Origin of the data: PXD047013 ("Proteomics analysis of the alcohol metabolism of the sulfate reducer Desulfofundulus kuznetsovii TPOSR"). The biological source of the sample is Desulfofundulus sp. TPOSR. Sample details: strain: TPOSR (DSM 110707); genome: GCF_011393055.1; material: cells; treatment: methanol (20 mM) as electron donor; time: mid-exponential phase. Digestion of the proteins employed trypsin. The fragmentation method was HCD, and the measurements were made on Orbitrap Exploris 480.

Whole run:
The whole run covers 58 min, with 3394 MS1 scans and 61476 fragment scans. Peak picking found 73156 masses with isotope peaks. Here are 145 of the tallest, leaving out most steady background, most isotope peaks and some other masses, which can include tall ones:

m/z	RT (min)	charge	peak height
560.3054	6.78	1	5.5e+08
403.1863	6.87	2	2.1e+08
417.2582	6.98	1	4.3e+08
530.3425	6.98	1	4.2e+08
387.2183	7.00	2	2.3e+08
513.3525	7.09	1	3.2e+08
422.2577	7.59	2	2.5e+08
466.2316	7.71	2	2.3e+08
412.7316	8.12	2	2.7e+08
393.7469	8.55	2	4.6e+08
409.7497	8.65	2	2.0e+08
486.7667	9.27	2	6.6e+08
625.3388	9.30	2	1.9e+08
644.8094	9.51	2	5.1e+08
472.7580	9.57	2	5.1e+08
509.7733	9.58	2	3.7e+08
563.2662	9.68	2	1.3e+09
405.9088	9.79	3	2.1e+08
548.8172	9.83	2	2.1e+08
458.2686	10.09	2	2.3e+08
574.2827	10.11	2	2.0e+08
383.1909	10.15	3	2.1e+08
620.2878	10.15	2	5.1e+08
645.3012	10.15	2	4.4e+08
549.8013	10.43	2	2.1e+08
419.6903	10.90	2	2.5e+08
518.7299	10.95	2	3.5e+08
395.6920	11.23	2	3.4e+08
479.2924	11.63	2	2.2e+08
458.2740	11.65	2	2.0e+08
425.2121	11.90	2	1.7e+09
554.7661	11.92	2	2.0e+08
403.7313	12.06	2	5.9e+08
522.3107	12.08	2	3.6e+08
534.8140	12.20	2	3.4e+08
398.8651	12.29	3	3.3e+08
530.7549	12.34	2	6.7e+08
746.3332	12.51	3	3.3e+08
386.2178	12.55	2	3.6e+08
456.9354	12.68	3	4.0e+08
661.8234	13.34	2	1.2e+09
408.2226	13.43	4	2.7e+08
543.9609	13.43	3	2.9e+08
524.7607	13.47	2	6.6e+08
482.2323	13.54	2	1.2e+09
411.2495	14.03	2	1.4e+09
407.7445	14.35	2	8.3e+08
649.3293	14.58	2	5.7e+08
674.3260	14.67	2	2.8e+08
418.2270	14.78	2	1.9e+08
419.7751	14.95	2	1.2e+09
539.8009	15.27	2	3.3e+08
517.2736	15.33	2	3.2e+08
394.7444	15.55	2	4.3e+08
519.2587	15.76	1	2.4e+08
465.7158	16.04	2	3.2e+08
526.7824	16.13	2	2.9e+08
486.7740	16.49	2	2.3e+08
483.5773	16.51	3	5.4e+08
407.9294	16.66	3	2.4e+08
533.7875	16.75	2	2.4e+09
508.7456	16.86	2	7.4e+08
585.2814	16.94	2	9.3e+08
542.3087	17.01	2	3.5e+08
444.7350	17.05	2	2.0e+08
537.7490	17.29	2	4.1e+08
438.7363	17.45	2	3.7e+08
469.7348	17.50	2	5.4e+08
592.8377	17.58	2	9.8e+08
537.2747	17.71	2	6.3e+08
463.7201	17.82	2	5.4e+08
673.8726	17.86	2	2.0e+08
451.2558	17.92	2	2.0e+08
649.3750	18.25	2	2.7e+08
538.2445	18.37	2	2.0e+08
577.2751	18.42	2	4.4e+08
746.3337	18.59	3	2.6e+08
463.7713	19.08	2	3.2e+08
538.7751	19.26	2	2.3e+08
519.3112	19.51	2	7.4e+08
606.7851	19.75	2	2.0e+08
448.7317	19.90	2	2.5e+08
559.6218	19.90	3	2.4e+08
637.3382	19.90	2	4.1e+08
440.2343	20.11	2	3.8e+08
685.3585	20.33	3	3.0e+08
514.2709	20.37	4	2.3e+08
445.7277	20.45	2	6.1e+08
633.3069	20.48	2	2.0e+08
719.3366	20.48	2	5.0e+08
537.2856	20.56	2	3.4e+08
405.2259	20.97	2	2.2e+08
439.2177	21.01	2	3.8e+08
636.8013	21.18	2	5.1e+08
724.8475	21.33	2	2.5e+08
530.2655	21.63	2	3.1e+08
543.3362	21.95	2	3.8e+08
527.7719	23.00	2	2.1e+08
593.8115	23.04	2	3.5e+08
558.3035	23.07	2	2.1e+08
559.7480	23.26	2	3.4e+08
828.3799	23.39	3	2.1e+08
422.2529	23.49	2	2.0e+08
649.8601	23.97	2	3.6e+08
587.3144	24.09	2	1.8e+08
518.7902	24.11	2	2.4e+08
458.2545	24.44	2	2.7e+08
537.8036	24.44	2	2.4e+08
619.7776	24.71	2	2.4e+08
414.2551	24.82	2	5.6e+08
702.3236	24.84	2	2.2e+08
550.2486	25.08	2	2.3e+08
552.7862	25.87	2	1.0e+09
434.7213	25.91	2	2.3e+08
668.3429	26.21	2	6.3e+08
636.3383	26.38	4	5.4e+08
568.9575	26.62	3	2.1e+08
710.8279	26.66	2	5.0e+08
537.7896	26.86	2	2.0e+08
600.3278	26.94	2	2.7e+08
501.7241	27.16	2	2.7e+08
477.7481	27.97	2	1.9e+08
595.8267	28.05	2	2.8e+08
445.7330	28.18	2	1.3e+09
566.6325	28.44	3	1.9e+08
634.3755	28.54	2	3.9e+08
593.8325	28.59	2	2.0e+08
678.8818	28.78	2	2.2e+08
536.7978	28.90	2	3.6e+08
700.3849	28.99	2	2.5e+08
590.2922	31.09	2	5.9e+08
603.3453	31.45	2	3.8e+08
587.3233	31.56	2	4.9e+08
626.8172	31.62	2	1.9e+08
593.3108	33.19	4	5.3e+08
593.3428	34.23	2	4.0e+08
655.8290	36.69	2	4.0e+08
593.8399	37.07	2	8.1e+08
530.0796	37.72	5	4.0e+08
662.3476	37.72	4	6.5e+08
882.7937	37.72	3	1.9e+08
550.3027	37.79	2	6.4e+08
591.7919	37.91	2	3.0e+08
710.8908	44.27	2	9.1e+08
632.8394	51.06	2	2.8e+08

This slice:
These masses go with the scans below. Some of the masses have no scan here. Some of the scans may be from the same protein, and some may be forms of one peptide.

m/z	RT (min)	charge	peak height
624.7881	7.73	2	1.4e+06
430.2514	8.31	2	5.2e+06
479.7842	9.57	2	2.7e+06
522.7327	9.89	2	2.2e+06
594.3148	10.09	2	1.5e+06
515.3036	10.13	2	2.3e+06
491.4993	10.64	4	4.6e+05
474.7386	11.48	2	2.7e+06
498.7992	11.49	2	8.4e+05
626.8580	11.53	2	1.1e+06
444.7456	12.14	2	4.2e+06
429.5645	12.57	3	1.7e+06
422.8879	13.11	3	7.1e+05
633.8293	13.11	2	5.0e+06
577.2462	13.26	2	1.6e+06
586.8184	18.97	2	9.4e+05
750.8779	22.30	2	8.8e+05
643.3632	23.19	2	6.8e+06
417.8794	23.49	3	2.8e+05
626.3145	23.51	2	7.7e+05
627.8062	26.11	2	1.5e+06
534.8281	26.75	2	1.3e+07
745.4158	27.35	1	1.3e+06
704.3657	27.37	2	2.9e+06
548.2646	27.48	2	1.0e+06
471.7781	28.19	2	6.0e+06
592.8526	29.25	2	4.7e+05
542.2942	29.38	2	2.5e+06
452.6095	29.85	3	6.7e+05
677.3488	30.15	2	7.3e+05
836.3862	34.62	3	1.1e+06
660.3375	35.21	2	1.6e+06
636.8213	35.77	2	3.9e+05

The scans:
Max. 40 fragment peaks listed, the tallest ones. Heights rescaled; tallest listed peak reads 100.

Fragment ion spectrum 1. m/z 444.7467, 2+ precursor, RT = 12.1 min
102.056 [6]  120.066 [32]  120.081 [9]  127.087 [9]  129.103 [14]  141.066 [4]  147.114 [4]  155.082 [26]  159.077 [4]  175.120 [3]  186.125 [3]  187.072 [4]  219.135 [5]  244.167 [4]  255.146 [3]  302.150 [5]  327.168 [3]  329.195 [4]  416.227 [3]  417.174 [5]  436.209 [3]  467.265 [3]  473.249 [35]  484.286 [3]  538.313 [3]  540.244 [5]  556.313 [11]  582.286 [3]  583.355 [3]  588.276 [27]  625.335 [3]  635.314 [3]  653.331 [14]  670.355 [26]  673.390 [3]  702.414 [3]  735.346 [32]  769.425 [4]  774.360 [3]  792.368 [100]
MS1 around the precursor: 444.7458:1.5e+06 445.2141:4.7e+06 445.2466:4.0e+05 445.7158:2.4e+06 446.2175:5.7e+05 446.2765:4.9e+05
What each peak is:
102.06: y(1)-H2O
120.07: y(1)
159.08: a(2)
187.07: b(2)
219.14: y(2)
327.17: b(7)-NH3++
556.31: b(6)
653.33: b(7)-NH3
670.36: b(7)
702.41: y(7)
769.43: b(8)
Proposed sequence: ADKAGLNVT
Estimated probability: 0.98
Other candidates: none

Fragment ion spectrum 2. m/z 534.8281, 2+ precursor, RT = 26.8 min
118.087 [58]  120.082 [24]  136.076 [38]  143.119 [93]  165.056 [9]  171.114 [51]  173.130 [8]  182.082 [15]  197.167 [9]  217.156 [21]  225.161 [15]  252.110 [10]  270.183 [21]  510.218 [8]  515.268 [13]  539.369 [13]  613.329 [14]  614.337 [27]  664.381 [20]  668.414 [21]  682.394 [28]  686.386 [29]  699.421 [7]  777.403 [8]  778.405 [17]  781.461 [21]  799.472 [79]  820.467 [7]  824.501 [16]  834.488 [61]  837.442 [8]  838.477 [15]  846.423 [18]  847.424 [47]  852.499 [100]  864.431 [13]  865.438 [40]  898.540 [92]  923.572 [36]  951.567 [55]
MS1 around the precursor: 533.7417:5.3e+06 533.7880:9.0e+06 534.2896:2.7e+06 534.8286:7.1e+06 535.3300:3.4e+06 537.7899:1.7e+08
What each peak is:
118.09: y(1)
143.12: a(2)
171.11: b(2)
217.16: y(2)
270.18: b(3)
539.37: b(5)
668.41: b(6)
686.39: y(6)
781.46: y(7)-H2O
799.47: y(7)
824.50: a(8)
834.49: b(8)-H2O
852.50: b(8)
898.54: y(8)
923.57: a(9)
951.57: b(9)
Proposed sequence: GIVLREPSVV
Estimated probability: 0.99
Other candidates: none

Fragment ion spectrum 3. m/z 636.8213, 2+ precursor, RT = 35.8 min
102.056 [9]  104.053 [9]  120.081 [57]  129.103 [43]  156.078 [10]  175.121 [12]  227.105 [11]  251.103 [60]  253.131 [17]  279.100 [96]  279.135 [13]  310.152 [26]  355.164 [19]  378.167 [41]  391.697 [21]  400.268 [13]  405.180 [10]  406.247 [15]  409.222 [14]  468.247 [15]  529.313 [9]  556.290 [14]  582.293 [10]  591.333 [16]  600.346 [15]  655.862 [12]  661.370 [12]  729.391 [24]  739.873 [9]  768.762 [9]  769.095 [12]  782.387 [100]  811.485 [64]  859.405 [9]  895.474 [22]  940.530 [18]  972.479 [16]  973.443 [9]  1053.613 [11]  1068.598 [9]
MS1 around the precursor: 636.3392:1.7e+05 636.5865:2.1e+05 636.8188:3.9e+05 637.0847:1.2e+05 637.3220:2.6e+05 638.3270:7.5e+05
What each peak is:
102.06: immonium E
120.08: immonium F
156.08: y(1)
227.11: PE internal
251.10: a(2)
253.13: y(2)
279.10: b(2)
310.15: y(3)
378.17: b(3)
391.70: y(7)++
409.22: y(4)
556.29: y(5)
782.39: y(7)
895.47: y(8)
Proposed sequence: DYVLPEFVGPH
Estimated probability: 0.99
Other candidates: none

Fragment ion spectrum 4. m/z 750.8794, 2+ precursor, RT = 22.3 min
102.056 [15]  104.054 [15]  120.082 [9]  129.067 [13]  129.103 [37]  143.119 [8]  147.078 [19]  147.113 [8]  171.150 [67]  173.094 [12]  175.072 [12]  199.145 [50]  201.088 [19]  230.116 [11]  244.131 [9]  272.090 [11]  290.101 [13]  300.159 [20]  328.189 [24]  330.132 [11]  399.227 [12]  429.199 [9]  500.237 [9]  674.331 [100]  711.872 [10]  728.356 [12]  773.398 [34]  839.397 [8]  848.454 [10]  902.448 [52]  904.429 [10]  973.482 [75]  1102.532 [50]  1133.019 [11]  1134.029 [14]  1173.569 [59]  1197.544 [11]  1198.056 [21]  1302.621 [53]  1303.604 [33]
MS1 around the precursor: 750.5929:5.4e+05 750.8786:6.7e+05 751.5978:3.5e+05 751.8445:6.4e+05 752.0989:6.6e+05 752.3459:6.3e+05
What each peak is:
102.06: immonium E
104.05: immonium M
171.15: a(2)
199.15: b(2)
201.09: y(2)-H2O
300.16: VEA internal
328.19: b(3)
330.13: EAE internal
399.23: b(4)
429.20: VEAE internal
674.33: y(6)
728.36: b(7)
773.40: y(7)
902.45: y(8)
973.48: y(9)
1102.53: y(10)
1173.57: y(11)
1302.62: y(12)
Proposed sequence: VVEAEAEVPRAMAE
Estimated probability: 0.99
Other candidates: none

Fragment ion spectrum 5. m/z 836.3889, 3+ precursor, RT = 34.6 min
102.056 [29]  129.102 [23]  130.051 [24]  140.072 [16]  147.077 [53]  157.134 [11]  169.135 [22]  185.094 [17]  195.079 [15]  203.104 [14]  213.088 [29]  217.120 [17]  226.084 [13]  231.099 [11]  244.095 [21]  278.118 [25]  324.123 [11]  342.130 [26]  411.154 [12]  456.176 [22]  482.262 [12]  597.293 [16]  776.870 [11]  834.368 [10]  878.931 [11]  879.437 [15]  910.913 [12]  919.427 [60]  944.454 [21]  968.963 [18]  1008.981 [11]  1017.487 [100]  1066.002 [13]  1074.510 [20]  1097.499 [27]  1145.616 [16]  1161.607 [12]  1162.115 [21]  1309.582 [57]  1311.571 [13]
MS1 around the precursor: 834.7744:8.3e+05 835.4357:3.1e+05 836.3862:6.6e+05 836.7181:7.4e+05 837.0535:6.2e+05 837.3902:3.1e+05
What each peak is:
102.06: a(1)
130.05: y(1)-NH3
147.08: y(1)
203.10: a(2)
213.09: b(2)-H2O
226.08: EN-H2O internal
231.10: b(2)
244.10: EN internal
278.12: y(2)
342.13: b(3)-H2O
456.18: b(4)-H2O
482.26: PVGID internal
597.29: PVGIDD internal
834.37: y(12)++
910.91: y(14)-NH3++
919.43: y(14)++
968.96: y(15)++
1008.98: y(16)-NH3++
1017.49: y(16)++
1066.00: y(17)-NH3++
1074.51: y(17)++
1097.50: y(7)
1309.58: y(9)
Proposed sequence: ETENPVGIDDKPDQRYWWMQ
Estimated probability: 0.99
Other candidates: none

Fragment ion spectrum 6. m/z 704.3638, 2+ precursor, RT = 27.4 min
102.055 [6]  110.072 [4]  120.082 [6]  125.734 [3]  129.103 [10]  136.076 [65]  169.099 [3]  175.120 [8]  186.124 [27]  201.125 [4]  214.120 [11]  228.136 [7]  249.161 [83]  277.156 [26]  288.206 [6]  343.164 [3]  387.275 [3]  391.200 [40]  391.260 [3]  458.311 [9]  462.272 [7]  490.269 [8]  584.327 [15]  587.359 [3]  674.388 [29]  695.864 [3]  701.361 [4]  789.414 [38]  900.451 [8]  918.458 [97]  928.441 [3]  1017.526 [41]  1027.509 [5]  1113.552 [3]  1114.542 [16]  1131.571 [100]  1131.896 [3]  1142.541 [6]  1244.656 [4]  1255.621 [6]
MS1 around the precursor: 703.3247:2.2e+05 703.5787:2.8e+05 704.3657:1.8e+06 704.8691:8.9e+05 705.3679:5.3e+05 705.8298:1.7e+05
What each peak is:
102.06: immonium E
136.08: immonium Y
175.12: y(1)
186.12: NV-CO internal
214.12: NV internal
228.14: IN internal
249.16: a(2)
277.16: b(2)
288.21: y(2)
343.16: NVE internal
387.28: y(3)
391.20: b(3)
458.31: y(4)
462.27: a(4)
490.27: b(4)
587.36: y(5)
674.39: y(6)
789.41: y(7)
900.45: y(8)-H2O
918.46: y(8)
1017.53: y(9)
1113.55: y(10)-H2O
1114.54: y(10)-NH3
1131.57: y(10)
1244.66: y(11)
Proposed sequence: YINVEDSEAVLR
Estimated probability: 0.99
Other candidates: none

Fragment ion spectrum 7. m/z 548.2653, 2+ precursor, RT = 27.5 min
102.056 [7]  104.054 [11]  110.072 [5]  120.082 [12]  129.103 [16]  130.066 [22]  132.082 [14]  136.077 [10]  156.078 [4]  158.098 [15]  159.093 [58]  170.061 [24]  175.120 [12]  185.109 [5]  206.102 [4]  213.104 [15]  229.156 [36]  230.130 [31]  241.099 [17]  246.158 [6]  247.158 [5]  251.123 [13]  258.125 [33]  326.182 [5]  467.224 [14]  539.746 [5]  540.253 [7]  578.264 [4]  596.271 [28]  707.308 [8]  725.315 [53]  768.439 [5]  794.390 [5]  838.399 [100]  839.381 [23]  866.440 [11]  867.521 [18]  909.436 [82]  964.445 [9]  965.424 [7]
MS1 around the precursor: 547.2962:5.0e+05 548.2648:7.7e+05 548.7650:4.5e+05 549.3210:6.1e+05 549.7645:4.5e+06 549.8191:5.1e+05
What each peak is:
102.06: immonium E
136.08: immonium Y
159.09: immonium W
175.12: y(1)
230.13: a(2)
258.13: b(2)
467.22: y(3)
539.75: precursor-NH3++
578.26: y(4)-H2O
596.27: y(4)
707.31: y(5)-H2O
725.32: y(5)
838.40: y(6)
909.44: y(7)
Proposed sequence: WALEEYER
Estimated probability: 0.99
Other candidates: none

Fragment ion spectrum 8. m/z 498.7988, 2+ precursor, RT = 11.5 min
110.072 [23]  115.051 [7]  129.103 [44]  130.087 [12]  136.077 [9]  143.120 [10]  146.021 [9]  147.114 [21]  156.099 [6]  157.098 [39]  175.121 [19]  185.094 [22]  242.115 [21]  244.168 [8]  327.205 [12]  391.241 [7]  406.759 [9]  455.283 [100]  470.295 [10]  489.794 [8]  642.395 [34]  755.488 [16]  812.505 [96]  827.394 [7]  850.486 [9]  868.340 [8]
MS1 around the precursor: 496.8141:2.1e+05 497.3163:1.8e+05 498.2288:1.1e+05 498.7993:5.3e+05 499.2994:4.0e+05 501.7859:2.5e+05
What each peak is:
129.10: y(1)-H2O
130.09: y(1)-NH3
147.11: y(1)
157.10: a(2)
185.09: b(2)
242.12: b(3)
406.76: y(7)++
455.28: y(8)++
489.79: precursor-H2O++
642.40: y(5)
755.49: y(6)
812.51: y(7)
850.49: b(8)
Proposed sequence: SPGIERPLK
Estimated probability: 0.99
Other candidates: none

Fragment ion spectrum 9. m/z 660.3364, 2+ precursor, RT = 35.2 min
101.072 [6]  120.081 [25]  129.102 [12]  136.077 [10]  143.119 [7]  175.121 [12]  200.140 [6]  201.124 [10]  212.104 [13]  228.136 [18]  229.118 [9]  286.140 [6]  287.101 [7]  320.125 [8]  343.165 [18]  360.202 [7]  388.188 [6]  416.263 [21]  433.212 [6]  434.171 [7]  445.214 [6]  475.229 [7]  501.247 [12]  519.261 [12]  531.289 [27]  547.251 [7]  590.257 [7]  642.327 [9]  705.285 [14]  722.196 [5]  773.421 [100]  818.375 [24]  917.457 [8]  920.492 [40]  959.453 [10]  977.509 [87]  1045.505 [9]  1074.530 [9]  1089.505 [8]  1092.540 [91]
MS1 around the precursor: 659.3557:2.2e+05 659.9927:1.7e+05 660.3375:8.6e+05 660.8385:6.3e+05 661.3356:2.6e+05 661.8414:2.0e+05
What each peak is:
101.07: immonium Q
120.08: immonium F
175.12: y(1)
200.14: a(3)
201.12: ID-CO internal
228.14: b(3)
229.12: ID internal
286.14: GID internal
320.13: DGF internal
343.17: b(4)
416.26: y(3)
433.21: IDGF internal
519.26: a(6)
531.29: y(4)
547.25: b(6)
642.33: b(7)-H2O
773.42: y(6)
920.49: y(7)
977.51: y(8)
1074.53: y(9)-H2O
1092.54: y(9)
Proposed sequence: GGIDGFLEDQLR
Estimated probability: 0.99
Other candidates: none

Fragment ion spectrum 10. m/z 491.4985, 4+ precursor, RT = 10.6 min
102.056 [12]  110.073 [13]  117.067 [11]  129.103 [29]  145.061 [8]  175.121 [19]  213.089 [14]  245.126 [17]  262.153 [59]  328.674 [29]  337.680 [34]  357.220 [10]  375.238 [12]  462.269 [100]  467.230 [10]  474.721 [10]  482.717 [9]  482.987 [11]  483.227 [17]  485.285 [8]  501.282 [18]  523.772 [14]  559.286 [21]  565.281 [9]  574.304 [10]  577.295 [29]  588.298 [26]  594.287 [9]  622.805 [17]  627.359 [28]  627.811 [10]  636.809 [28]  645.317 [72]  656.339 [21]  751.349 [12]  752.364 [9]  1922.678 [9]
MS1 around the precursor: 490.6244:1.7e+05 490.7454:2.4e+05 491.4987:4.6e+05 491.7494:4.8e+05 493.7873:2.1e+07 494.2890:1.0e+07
What each peak is:
102.06: immonium E
110.07: immonium H
117.07: a(2)
145.06: b(2)
175.12: y(1)
213.09: PD internal
245.13: y(2)-NH3
262.15: y(2)
328.67: y(6)-H2O++
337.68: y(6)++
357.22: y(3)-H2O
375.24: y(3)
462.27: y(4)
467.23: b(9)++
523.77: b(10)++
559.29: y(5)-H2O
577.30: y(5)
588.30: b(11)++
636.81: b(12)-NH3++
645.32: b(12)++
656.34: y(6)-H2O
751.35: b(14)++
Proposed sequence: GSAESHKHVLENPDSISR
Estimated probability: 0.99
Other candidates: none

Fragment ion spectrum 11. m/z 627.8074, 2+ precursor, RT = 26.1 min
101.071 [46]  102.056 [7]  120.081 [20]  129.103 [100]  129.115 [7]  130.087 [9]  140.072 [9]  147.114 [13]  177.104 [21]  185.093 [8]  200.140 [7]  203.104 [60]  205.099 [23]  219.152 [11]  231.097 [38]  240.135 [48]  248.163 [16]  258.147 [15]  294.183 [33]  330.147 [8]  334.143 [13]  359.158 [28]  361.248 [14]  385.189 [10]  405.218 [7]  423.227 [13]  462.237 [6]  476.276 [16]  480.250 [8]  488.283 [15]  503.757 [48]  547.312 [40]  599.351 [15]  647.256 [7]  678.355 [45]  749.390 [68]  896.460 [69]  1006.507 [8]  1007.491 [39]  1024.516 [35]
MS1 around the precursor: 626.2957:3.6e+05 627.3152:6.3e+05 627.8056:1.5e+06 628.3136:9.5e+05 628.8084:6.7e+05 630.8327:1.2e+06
What each peak is:
101.07: immonium Q
102.06: immonium E
120.08: immonium F
129.10: y(1)-H2O
130.09: y(1)-NH3
147.11: y(1)
203.10: a(2)
231.10: b(2)
248.16: y(2)
359.16: b(3)
361.25: y(3)
476.28: y(4)
503.76: y(9)-H2O++
547.31: y(5)
678.36: y(6)
749.39: y(7)
896.46: y(8)
1006.51: y(9)-H2O
1007.49: y(9)-NH3
1024.52: y(9)
Proposed sequence: TEQFAMADITK
Estimated probability: 0.99
Other candidates: none

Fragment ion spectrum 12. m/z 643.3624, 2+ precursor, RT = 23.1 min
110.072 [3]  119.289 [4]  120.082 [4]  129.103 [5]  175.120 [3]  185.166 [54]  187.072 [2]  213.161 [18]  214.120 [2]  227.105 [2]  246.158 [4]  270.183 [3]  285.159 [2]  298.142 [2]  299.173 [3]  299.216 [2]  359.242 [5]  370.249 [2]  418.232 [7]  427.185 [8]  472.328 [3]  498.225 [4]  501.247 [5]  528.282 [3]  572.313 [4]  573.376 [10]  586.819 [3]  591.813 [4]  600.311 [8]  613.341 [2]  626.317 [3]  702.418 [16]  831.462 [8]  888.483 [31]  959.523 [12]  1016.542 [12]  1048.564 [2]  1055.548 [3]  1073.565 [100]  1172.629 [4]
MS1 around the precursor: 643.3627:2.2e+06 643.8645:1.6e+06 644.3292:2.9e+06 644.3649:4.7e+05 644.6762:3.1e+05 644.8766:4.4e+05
What each peak is:
175.12: y(1)
185.17: a(2)
187.07: GE internal
213.16: b(2)
214.12: VGG internal
246.16: y(2)
270.18: b(3)
285.16: VGGA internal
359.24: y(3)
472.33: y(4)
528.28: y(11)-H2O++
573.38: y(5)
586.82: y(12)++
702.42: y(6)
831.46: y(7)
888.48: y(8)
959.52: y(9)
1016.54: y(10)
1055.55: y(11)-H2O
1073.57: y(11)
1172.63: y(12)
Proposed sequence: LVGGAGEETILAR
Estimated probability: 0.99
Other candidates: none

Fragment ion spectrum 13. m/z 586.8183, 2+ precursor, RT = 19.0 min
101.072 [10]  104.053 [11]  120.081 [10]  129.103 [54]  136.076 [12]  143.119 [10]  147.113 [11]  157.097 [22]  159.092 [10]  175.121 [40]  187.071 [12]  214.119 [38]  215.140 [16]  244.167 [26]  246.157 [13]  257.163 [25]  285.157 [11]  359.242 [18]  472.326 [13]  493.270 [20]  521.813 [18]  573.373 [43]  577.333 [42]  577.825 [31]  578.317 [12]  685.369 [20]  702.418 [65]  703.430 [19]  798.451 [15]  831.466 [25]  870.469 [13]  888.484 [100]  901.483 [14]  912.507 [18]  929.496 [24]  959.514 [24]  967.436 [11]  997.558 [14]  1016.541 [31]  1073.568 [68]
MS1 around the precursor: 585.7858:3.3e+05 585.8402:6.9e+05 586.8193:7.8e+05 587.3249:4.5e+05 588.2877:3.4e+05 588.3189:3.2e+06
Compared with scan 12, this peptide measures about 113.09 Da lighter. Recurring here: that scan's y(4), y(5), y(6), y(7), y(8), y(9), y(10) and y(11). Moved by the same mass: scan 12's b(3) to 157.10 (b(2) here).
What each peak is:
129.10: a(2)
157.10: b(2)
175.12: y(1)
187.07: GE internal
214.12: b(3)
215.14: TI internal
246.16: y(2)
257.16: a(4)
285.16: b(4)
359.24: y(3)
472.33: y(4)
573.37: y(5)
702.42: y(6)
831.47: y(7)
870.47: y(8)-H2O
888.48: y(8)
959.51: y(9)
1016.54: y(10)
1073.57: y(11)
Proposed sequence: VGGAGEETILAR
Estimated probability: 0.99
Other candidates: none

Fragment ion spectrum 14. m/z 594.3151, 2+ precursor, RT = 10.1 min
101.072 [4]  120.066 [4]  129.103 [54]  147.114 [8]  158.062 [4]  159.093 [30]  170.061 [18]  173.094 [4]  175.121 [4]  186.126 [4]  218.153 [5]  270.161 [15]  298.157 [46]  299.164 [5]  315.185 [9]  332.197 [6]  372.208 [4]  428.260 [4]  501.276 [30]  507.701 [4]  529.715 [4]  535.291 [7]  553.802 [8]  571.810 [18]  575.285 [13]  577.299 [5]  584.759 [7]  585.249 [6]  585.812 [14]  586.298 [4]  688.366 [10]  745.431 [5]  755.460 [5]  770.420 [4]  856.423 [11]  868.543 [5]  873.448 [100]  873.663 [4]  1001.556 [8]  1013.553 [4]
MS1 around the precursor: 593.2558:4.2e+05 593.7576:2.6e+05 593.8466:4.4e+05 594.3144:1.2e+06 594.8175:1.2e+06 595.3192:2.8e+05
What each peak is:
101.07: immonium Q
129.10: y(1)-H2O
147.11: y(1)
159.09: immonium W
186.13: KG internal
218.15: y(2)
298.16: b(2)-NH3
315.19: b(2)
332.20: y(3)
372.21: b(3)
501.28: y(9)++
575.29: y(5)
585.81: precursor-NH3++
688.37: y(6)
856.42: b(7)
873.45: y(8)
1001.56: y(9)
Proposed sequence: WKGQINENAK
Estimated probability: 0.99
Other candidates: none

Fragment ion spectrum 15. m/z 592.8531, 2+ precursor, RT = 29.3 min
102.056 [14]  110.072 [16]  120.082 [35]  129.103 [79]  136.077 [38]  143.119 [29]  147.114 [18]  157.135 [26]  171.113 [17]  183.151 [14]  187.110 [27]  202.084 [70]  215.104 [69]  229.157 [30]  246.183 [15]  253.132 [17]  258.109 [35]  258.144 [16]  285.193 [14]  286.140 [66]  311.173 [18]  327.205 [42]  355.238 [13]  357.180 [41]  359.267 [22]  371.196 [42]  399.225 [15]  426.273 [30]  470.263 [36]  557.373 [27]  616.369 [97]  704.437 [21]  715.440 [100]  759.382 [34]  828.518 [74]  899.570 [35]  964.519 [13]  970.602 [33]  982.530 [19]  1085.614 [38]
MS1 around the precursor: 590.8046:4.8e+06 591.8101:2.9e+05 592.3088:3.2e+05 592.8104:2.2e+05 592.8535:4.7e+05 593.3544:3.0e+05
What each peak is:
102.06: immonium E
129.10: y(1)-H2O
147.11: y(1)
187.11: a(2)
215.10: b(2)
229.16: y(2)-NH3
246.18: y(2)
258.11: DAA internal
258.14: a(3)
286.14: b(3)
355.24: AALV internal
357.18: b(4)
359.27: y(3)
371.20: DAAL internal
399.23: LVGE internal
470.26: b(5)
616.37: y(6)
715.44: y(7)
828.52: y(8)
899.57: y(9)
970.60: y(10)
1085.61: y(11)
Proposed sequence: VDAALVGEALVK
Estimated probability: 0.99
Other candidates: none

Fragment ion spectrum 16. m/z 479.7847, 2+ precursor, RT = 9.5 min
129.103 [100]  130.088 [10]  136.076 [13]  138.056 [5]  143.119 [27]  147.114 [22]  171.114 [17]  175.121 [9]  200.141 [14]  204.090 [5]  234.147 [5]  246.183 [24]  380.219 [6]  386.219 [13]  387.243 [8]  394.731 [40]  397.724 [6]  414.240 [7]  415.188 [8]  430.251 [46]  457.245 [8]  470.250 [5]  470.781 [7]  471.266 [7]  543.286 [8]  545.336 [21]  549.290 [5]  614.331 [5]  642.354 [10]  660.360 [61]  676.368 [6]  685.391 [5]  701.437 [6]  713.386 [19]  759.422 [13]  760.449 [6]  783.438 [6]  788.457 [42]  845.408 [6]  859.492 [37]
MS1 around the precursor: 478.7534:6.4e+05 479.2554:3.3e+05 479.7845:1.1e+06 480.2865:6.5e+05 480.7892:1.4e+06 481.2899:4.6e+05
What each peak is:
129.10: y(1)-H2O
130.09: y(1)-NH3
143.12: a(2)
147.11: y(1)
171.11: b(2)
200.14: AK internal
246.18: y(2)
386.22: y(7)-NH3++
394.73: y(7)++
397.72: b(8)-H2O++
414.24: b(4)
415.19: DGIE internal
430.25: y(8)++
470.78: precursor-H2O++
471.27: precursor-NH3++
545.34: y(5)
642.35: y(6)-H2O
660.36: y(6)
685.39: a(7)
713.39: b(7)
788.46: y(7)
859.49: y(8)
Proposed sequence: VAKDGIEVK
Estimated probability: 0.99
Other candidates: none

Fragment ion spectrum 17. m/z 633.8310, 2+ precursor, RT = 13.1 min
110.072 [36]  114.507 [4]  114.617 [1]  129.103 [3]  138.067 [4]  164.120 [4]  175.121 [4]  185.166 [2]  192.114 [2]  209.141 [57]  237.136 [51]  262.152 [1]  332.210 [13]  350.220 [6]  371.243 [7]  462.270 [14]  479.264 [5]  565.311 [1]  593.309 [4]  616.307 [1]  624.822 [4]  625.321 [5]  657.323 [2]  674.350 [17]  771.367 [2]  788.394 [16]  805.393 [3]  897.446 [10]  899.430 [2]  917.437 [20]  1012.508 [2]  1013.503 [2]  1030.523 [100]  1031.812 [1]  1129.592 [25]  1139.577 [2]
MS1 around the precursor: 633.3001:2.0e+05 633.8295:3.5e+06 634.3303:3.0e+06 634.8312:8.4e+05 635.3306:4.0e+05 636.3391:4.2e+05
Against scan 10, the neutral mass is about 696.32 Da lighter. Shared peaks include scan 10's y(1), y(2) and y(4).
What each peak is:
110.07: immonium H
175.12: y(1)
209.14: a(2)
237.14: b(2)
262.15: y(2)
332.21: b(3)-H2O
350.22: b(3)
462.27: y(4)
479.26: b(4)
565.31: a(5)
593.31: b(5)
624.82: precursor-H2O++
625.32: precursor-NH3++
657.32: y(6)-NH3
674.35: y(6)
771.37: y(7)-NH3
788.39: y(7)
805.39: b(7)
899.43: y(8)-H2O
917.44: y(8)
1012.51: y(9)-H2O
1013.50: y(9)-NH3
1030.52: y(9)
1129.59: y(10)
Proposed sequence: HVLENPDSISR
Estimated probability: 0.99
Other candidates: none

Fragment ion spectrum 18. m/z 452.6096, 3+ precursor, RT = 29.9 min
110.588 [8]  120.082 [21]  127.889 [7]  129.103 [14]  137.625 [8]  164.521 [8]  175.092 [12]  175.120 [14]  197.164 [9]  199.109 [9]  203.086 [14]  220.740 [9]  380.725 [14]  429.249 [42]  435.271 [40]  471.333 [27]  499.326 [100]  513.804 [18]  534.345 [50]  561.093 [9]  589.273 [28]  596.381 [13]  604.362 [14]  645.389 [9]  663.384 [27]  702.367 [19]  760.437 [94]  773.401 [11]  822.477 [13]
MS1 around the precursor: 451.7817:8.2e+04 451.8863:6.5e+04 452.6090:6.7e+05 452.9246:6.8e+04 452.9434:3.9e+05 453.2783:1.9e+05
What each peak is:
120.08: immonium F
175.12: y(1)
380.73: y(6)++
429.25: y(7)++
435.27: y(3)
471.33: a(5)
499.33: b(5)
534.35: y(4)
596.38: b(6)
663.38: y(5)
760.44: y(6)
822.48: b(8)
Proposed sequence: KLSGLPPEVFLR
Estimated probability: 0.99
Other candidates: none

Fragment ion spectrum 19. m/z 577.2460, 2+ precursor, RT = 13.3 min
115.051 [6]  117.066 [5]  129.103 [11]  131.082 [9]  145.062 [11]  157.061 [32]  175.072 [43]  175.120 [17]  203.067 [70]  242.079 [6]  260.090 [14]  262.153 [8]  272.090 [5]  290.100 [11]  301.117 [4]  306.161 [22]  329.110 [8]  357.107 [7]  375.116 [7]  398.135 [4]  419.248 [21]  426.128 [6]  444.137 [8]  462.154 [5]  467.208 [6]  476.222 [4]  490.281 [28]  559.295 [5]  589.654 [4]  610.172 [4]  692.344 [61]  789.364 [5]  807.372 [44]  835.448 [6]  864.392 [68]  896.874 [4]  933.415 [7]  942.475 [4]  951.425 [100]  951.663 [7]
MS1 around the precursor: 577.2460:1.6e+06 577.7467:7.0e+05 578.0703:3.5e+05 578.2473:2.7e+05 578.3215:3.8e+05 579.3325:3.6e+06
What each peak is:
117.07: SG-CO internal
145.06: SG internal
175.07: a(2)
175.12: y(1)
203.07: b(2)
242.08: DSG-H2O internal
260.09: DSG internal
272.09: b(3)-H2O
290.10: b(3)
306.16: y(2)
329.11: b(4)-H2O
375.12: DSGD internal
419.25: y(3)
444.14: b(5)-H2O
462.15: b(5)
467.21: y(9)-H2O++
490.28: y(4)
692.34: y(6)
789.36: y(7)-H2O
807.37: y(7)
864.39: y(8)
933.42: y(9)-H2O
951.43: y(9)
Proposed sequence: SDSGDDSAIMR
Estimated probability: 0.99
Other candidates: none

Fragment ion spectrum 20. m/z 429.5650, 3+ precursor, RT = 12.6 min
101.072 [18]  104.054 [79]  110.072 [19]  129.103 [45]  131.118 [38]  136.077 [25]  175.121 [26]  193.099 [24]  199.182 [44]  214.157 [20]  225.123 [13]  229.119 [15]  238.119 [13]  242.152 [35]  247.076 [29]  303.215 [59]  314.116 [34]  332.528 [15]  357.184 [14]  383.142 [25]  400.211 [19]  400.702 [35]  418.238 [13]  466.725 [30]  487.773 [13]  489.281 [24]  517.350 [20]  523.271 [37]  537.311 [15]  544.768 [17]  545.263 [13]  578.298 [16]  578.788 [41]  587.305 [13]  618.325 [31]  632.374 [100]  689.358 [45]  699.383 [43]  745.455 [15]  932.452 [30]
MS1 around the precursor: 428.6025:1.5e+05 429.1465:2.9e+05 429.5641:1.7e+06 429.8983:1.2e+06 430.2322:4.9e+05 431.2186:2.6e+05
What each peak is:
101.07: immonium Q
175.12: y(1)
214.16: a(2)
225.12: b(2)-NH3
229.12: ID internal
242.15: b(2)
303.22: y(2)
400.21: y(7)-H2O++
400.70: y(7)-NH3++
418.24: y(3)
466.73: y(8)++
489.28: y(4)
523.27: y(9)++
578.30: y(10)-H2O++
578.79: y(10)-NH3++
587.31: y(10)++
618.33: y(5)
689.36: y(6)
932.45: y(8)
Proposed sequence: LQIDQAEADKR
Estimated probability: 0.99
Other candidates: none

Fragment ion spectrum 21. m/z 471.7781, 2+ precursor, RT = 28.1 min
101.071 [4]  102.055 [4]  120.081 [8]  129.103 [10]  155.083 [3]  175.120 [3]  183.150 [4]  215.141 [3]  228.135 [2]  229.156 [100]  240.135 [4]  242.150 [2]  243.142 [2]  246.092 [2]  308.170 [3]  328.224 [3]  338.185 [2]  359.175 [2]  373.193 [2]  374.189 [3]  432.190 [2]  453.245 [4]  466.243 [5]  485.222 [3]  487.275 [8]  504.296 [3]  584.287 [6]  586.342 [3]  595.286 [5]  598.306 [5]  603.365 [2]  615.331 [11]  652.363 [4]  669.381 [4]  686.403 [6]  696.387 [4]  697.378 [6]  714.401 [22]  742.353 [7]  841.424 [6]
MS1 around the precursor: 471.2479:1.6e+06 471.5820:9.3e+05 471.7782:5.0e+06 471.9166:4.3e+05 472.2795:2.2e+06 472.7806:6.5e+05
What each peak is:
101.07: immonium Q
228.14: QV internal
229.16: y(2)
242.15: IQ internal
243.14: b(2)
246.09: NM internal
308.17: b(5)++
328.22: y(3)
359.18: NMI internal
373.19: MIQ internal
374.19: b(3)
487.28: b(4)
598.31: b(5)-NH3
615.33: b(5)
686.40: a(6)
696.39: b(6)-H2O
697.38: b(6)-NH3
714.40: b(6)
Proposed sequence: KNMIQVPL
Estimated probability: 0.98
Other candidates: none

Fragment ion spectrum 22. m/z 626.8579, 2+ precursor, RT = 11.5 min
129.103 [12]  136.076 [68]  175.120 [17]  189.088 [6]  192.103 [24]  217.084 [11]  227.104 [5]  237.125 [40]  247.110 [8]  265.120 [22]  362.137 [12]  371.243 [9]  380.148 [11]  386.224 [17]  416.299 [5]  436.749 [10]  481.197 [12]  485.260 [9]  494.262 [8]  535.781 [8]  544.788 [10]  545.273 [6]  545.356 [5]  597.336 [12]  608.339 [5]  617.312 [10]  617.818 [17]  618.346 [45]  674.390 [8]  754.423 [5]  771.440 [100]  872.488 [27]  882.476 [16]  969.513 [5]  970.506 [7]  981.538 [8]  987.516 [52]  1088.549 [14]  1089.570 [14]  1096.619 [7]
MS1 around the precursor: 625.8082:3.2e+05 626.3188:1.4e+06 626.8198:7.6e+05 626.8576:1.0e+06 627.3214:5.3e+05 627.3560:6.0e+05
What each peak is:
175.12: y(1)
371.24: y(3)
597.34: y(5)
618.35: precursor-NH3++
882.48: b(7)
981.54: b(8)
1096.62: y(9)
Proposed sequence: REELKPEVPR
Estimated probability: 0.70
Other candidates: something unlisted 0.30

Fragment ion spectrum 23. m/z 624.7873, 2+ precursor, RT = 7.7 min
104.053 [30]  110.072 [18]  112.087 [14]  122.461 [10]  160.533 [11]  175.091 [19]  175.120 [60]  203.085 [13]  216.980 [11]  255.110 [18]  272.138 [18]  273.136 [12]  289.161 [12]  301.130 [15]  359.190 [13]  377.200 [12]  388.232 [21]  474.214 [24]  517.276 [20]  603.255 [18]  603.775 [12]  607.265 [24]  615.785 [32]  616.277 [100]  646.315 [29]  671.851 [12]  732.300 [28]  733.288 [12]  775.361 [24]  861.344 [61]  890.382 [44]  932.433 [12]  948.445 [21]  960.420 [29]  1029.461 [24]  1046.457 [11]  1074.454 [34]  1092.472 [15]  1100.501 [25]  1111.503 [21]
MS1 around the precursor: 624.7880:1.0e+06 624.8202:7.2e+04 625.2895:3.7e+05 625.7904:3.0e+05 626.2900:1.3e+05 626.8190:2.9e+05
What each peak is:
104.05: immonium M
112.09: immonium R-NH3
175.09: a(2)
175.12: y(1)
203.09: b(2)
272.14: y(2)-NH3
289.16: y(2)
359.19: b(3)
388.23: y(3)
474.21: b(4)
517.28: y(4)
603.26: b(5)
615.79: precursor-H2O++
616.28: precursor-NH3++
646.32: y(5)
732.30: b(6)
775.36: y(6)
861.34: b(7)
890.38: y(7)
960.42: b(8)
1029.46: y(8)-NH3
1046.46: a(9)
1074.45: b(9)
1100.50: y(9)-NH3
Proposed sequence: MARDEEEVNR
Estimated probability: 0.99
Other candidates: none

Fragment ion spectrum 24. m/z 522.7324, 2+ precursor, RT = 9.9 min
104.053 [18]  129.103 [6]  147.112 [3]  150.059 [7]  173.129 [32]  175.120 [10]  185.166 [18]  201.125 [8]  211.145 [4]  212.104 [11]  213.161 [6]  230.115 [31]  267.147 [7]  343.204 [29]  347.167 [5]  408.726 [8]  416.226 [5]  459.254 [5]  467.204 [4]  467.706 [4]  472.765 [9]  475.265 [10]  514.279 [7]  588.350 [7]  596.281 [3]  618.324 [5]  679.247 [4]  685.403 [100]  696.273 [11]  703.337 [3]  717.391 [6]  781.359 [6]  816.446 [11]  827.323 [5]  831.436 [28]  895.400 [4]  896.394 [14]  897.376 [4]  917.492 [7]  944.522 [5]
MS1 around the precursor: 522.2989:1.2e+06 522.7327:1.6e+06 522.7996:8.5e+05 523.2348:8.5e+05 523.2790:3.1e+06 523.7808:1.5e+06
What each peak is:
104.05: immonium M
150.06: y(1)
173.13: a(2)
201.13: b(2)
596.28: b(6)
781.36: b(8)
827.32: y(8)-NH3
895.40: b(9)
Proposed sequence: SLGSHNANNM
Estimated probability: 0.60
Other candidates: something unlisted 0.40

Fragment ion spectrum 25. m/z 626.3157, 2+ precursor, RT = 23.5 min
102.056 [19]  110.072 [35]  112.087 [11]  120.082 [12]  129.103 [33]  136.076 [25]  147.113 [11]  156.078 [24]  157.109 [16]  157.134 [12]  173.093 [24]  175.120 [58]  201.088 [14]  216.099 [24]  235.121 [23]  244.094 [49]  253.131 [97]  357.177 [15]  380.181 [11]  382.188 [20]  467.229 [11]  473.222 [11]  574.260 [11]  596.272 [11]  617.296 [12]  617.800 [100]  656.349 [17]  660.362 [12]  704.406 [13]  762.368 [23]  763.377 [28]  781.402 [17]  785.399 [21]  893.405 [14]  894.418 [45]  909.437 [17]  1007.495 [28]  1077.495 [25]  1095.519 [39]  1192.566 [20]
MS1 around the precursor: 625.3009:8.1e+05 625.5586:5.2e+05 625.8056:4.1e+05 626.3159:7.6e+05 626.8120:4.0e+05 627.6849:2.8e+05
Compared with scan 7, the neutral mass is about 156.10 Da heavier. The peaks in common include that scan's y(1), y(3), y(4) and y(7).
What each peak is:
102.06: immonium E
112.09: immonium R-NH3
136.08: immonium Y
157.11: y(1)-H2O
175.12: y(1)
467.23: y(3)
596.27: y(4)
617.80: precursor-NH3++
656.35: b(5)
785.40: b(6)
909.44: y(7)
1095.52: y(8)
Proposed sequence: RWALEEYER
Estimated probability: 0.99
Other candidates: none

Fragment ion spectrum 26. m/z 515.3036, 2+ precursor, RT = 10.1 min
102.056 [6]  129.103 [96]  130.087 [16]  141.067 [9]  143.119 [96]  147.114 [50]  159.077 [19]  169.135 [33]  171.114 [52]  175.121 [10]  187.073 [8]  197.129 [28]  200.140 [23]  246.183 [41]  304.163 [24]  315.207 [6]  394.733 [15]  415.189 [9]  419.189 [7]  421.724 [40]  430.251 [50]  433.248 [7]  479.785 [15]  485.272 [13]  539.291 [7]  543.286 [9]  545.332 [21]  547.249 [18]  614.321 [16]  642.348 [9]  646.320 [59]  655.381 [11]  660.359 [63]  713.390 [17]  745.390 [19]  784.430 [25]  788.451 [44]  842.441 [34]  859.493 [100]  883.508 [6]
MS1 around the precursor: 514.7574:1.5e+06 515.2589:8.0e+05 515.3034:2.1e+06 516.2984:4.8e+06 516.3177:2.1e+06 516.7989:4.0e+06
Against scan 16, this peptide measures about 71.04 Da heavier. The peaks in common include that scan's y(1), y(2), y(5), y(6), y(7), y(7)++, y(8) and y(8)++. Shifted by that mass: scan 16's b(4) to 485.27 (b(5) here), b(7) to 784.43 (b(8) here).
What each peak is:
102.06: immonium E
129.10: y(1)-H2O
130.09: y(1)-NH3
143.12: a(2)
147.11: y(1)
171.11: b(2)
200.14: AK internal
246.18: y(2)
394.73: y(7)++
430.25: y(8)++
433.25: b(9)-H2O++
479.79: y(9)++
485.27: b(5)
545.33: y(5)
642.35: y(6)-H2O
655.38: b(7)
660.36: y(6)
784.43: b(8)
788.45: y(7)
859.49: y(8)
Proposed sequence: AVAKDGIEVK
Estimated probability: 0.99
Other candidates: none

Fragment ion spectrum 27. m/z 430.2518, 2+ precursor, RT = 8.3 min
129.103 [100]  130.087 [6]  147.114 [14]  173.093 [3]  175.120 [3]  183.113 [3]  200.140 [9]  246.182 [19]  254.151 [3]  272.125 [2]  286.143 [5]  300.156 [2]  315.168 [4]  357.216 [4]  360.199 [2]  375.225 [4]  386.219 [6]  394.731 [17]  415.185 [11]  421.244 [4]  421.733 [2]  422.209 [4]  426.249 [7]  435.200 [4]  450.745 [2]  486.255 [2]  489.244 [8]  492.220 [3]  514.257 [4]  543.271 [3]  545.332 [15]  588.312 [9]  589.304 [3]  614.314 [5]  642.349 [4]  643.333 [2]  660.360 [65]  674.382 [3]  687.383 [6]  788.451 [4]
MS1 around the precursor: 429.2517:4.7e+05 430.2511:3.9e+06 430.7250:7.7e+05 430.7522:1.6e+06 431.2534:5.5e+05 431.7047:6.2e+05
Relative to scan 16, the neutral mass is about 99.07 Da lighter. Shared peaks include that scan's y(1), y(2), y(5), y(6), y(7) and y(7)++. Moved by the same mass: scan 16's b(4) to 315.17 (b(3) here), b(7) to 614.31 (b(6) here).
What each peak is:
129.10: y(1)-H2O
130.09: y(1)-NH3
147.11: y(1)
183.11: b(2)-NH3
200.14: b(2)
246.18: y(2)
286.14: DGI internal
300.16: GIE internal
315.17: b(3)
357.22: y(3)-H2O
375.23: y(3)
386.22: y(7)-NH3++
394.73: y(7)++
415.19: DGIE internal
421.24: precursor-H2O++
421.73: precursor-NH3++
545.33: y(5)
614.31: b(6)
642.35: y(6)-H2O
643.33: y(6)-NH3
660.36: y(6)
788.45: y(7)
Proposed sequence: AKDGIEVK
Estimated probability: 0.99
Other candidates: none

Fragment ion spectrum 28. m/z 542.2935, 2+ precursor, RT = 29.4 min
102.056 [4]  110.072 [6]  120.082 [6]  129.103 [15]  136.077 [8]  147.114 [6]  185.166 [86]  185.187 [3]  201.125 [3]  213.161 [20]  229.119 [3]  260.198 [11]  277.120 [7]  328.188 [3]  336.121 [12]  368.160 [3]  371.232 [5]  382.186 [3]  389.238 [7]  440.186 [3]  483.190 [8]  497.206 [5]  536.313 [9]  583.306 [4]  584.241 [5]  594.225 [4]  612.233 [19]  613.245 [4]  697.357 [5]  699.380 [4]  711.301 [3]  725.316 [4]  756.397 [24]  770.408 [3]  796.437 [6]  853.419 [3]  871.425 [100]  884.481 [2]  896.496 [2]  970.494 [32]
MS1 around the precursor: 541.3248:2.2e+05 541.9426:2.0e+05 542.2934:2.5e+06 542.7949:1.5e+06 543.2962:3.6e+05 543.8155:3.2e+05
What each peak is:
102.06: immonium E
120.08: immonium F
129.10: y(1)-H2O
136.08: immonium Y
147.11: y(1)
185.17: a(2)
213.16: b(2)
260.20: y(2)
277.12: FE internal
328.19: b(3)
336.12: DGY internal
368.16: GYF internal
371.23: y(3)-H2O
389.24: y(3)
440.19: YFE internal
483.19: DGYF internal
497.21: GYFE internal
536.31: y(4)
699.38: y(5)
756.40: y(6)
853.42: y(7)-H2O
871.43: y(7)
970.49: y(8)
Proposed sequence: IVDGYFEIK
Estimated probability: 0.99
Other candidates: none

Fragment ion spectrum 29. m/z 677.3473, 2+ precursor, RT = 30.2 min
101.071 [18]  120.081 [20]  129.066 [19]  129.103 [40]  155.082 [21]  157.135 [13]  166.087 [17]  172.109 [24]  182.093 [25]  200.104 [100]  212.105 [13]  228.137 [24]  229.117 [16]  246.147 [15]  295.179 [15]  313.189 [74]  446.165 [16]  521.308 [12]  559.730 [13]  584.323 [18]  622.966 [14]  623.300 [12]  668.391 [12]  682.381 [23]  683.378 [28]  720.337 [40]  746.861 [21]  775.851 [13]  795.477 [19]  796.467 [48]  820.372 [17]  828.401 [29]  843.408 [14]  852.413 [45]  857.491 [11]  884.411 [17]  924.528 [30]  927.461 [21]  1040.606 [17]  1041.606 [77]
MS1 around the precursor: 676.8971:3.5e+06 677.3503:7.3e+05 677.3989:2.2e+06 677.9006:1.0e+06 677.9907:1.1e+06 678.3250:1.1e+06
What each peak is:
101.07: immonium Q
120.08: immonium F
157.14: a(2)
584.32: y(4)
828.40: y(6)
927.46: y(7)
Proposed sequence: ALNQVEDFVYR
Estimated probability: 0.90
Other candidates: none

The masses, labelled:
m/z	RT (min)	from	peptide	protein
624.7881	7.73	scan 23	MARDEEEVNR	DNA phosphorothioation-dependent restriction protein DptH (A0A1M6E0T0)
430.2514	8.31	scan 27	AKDGIEVK	floA
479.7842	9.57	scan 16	VAKDGIEVK	floA
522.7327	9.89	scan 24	SLGSHNANNM (uncertain)	rpsE, if the peptide is right
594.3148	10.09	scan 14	WKGQINENAK	Bifunctional phosphoglucose/phosphomannose isomerase (A0A1M6C3N7)
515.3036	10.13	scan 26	AVAKDGIEVK	floA
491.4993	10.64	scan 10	GSAESHKHVLENPDSISR	floA
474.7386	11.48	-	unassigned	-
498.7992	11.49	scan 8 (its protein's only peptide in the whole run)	SPGIERPLK	rimP (rests on one peptide)
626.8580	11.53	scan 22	REELKPEVPR (uncertain)	Bifunctional phosphoglucose/phosphomannose isomerase (A0A1M6C3N7), if the peptide is right
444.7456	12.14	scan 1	ADKAGLNVT	floA
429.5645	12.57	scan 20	LQIDQAEADKR	floA
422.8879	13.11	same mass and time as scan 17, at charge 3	HVLENPDSISR	floA
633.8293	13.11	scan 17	HVLENPDSISR	floA
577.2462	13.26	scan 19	SDSGDDSAIMR	DNA phosphorothioation-dependent restriction protein DptH (A0A1M6E0T0)
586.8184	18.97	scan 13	VGGAGEETILAR	floA
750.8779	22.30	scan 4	VVEAEAEVPRAMAE	floA
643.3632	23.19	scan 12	LVGGAGEETILAR	floA
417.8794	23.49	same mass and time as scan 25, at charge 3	RWALEEYER	DNA phosphorothioation-dependent restriction protein DptH (A0A1M6E0T0)
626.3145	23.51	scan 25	RWALEEYER	DNA phosphorothioation-dependent restriction protein DptH (A0A1M6E0T0)
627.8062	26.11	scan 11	TEQFAMADITK	DNA phosphorothioation-dependent restriction protein DptH (A0A1M6E0T0)
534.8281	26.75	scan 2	GIVLREPSVV	mreB
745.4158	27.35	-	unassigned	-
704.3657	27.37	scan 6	YINVEDSEAVLR	Serine protease, ClpP class (A0A1M6BTW3)
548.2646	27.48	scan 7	WALEEYER	DNA phosphorothioation-dependent restriction protein DptH (A0A1M6E0T0)
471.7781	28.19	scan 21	KNMIQVPL	rpsE
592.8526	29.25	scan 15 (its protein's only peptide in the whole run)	VDAALVGEALVK	trpC (rests on one peptide)
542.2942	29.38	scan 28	IVDGYFEIK	DNA phosphorothioation-dependent restriction protein DptH (A0A1M6E0T0)
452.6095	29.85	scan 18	KLSGLPPEVFLR	DNA phosphorothioation-dependent restriction protein DptH (A0A1M6E0T0)
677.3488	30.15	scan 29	ALNQVEDFVYR	Serine protease, ClpP class (A0A1M6BTW3)
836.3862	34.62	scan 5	ETENPVGIDDKPDQRYWWMQ	DNA phosphorothioation-dependent restriction protein DptH (A0A1M6E0T0)
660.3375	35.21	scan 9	GGIDGFLEDQLR	DNA phosphorothioation-dependent restriction protein DptH (A0A1M6E0T0)
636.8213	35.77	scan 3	DYVLPEFVGPH	Bifunctional phosphoglucose/phosphomannose isomerase (A0A1M6C3N7)

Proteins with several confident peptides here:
- Scans 1, 4, 10, 12, 13, 16, 17, 20, 26 and 27: 10 peptides of Flotillin-like protein FloA (floA, A0A1M6AAI3, Desulfofundulus thermosubterraneus). These scans cover residues 67-75, 141-150, 164-176, 186-203, 236-246 and 277-290 of its 338 residues.
- Scans 3 and 14: 2 peptides of Bifunctional phosphoglucose/phosphomannose isomerase (SAMN02745219_00584, A0A1M6C3N7, Desulfofundulus thermosubterraneus). These scans cover residues 82-92 and 231-240 of its 353 residues. Scan 22 may belong here too.
- Scans 5, 7, 9, 11, 18, 19, 23, 25 and 28: 9 peptides of DNA phosphorothioation-dependent restriction protein DptH (SAMN02745219_01086, A0A1M6E0T0, Desulfofundulus thermosubterraneus). These scans cover residues 338-349, 408-419, 494-502, 520-529, 823-833, 1037-1047, 1146-1154 and 1192-1211 of its 1336 residues.
- Scans 6 and 29: 2 peptides of Serine protease, ClpP class (SAMN02745219_00511, A0A1M6BTW3, Desulfofundulus thermosubterraneus). These scans cover residues 66-77 and 187-197 of its 279 residues.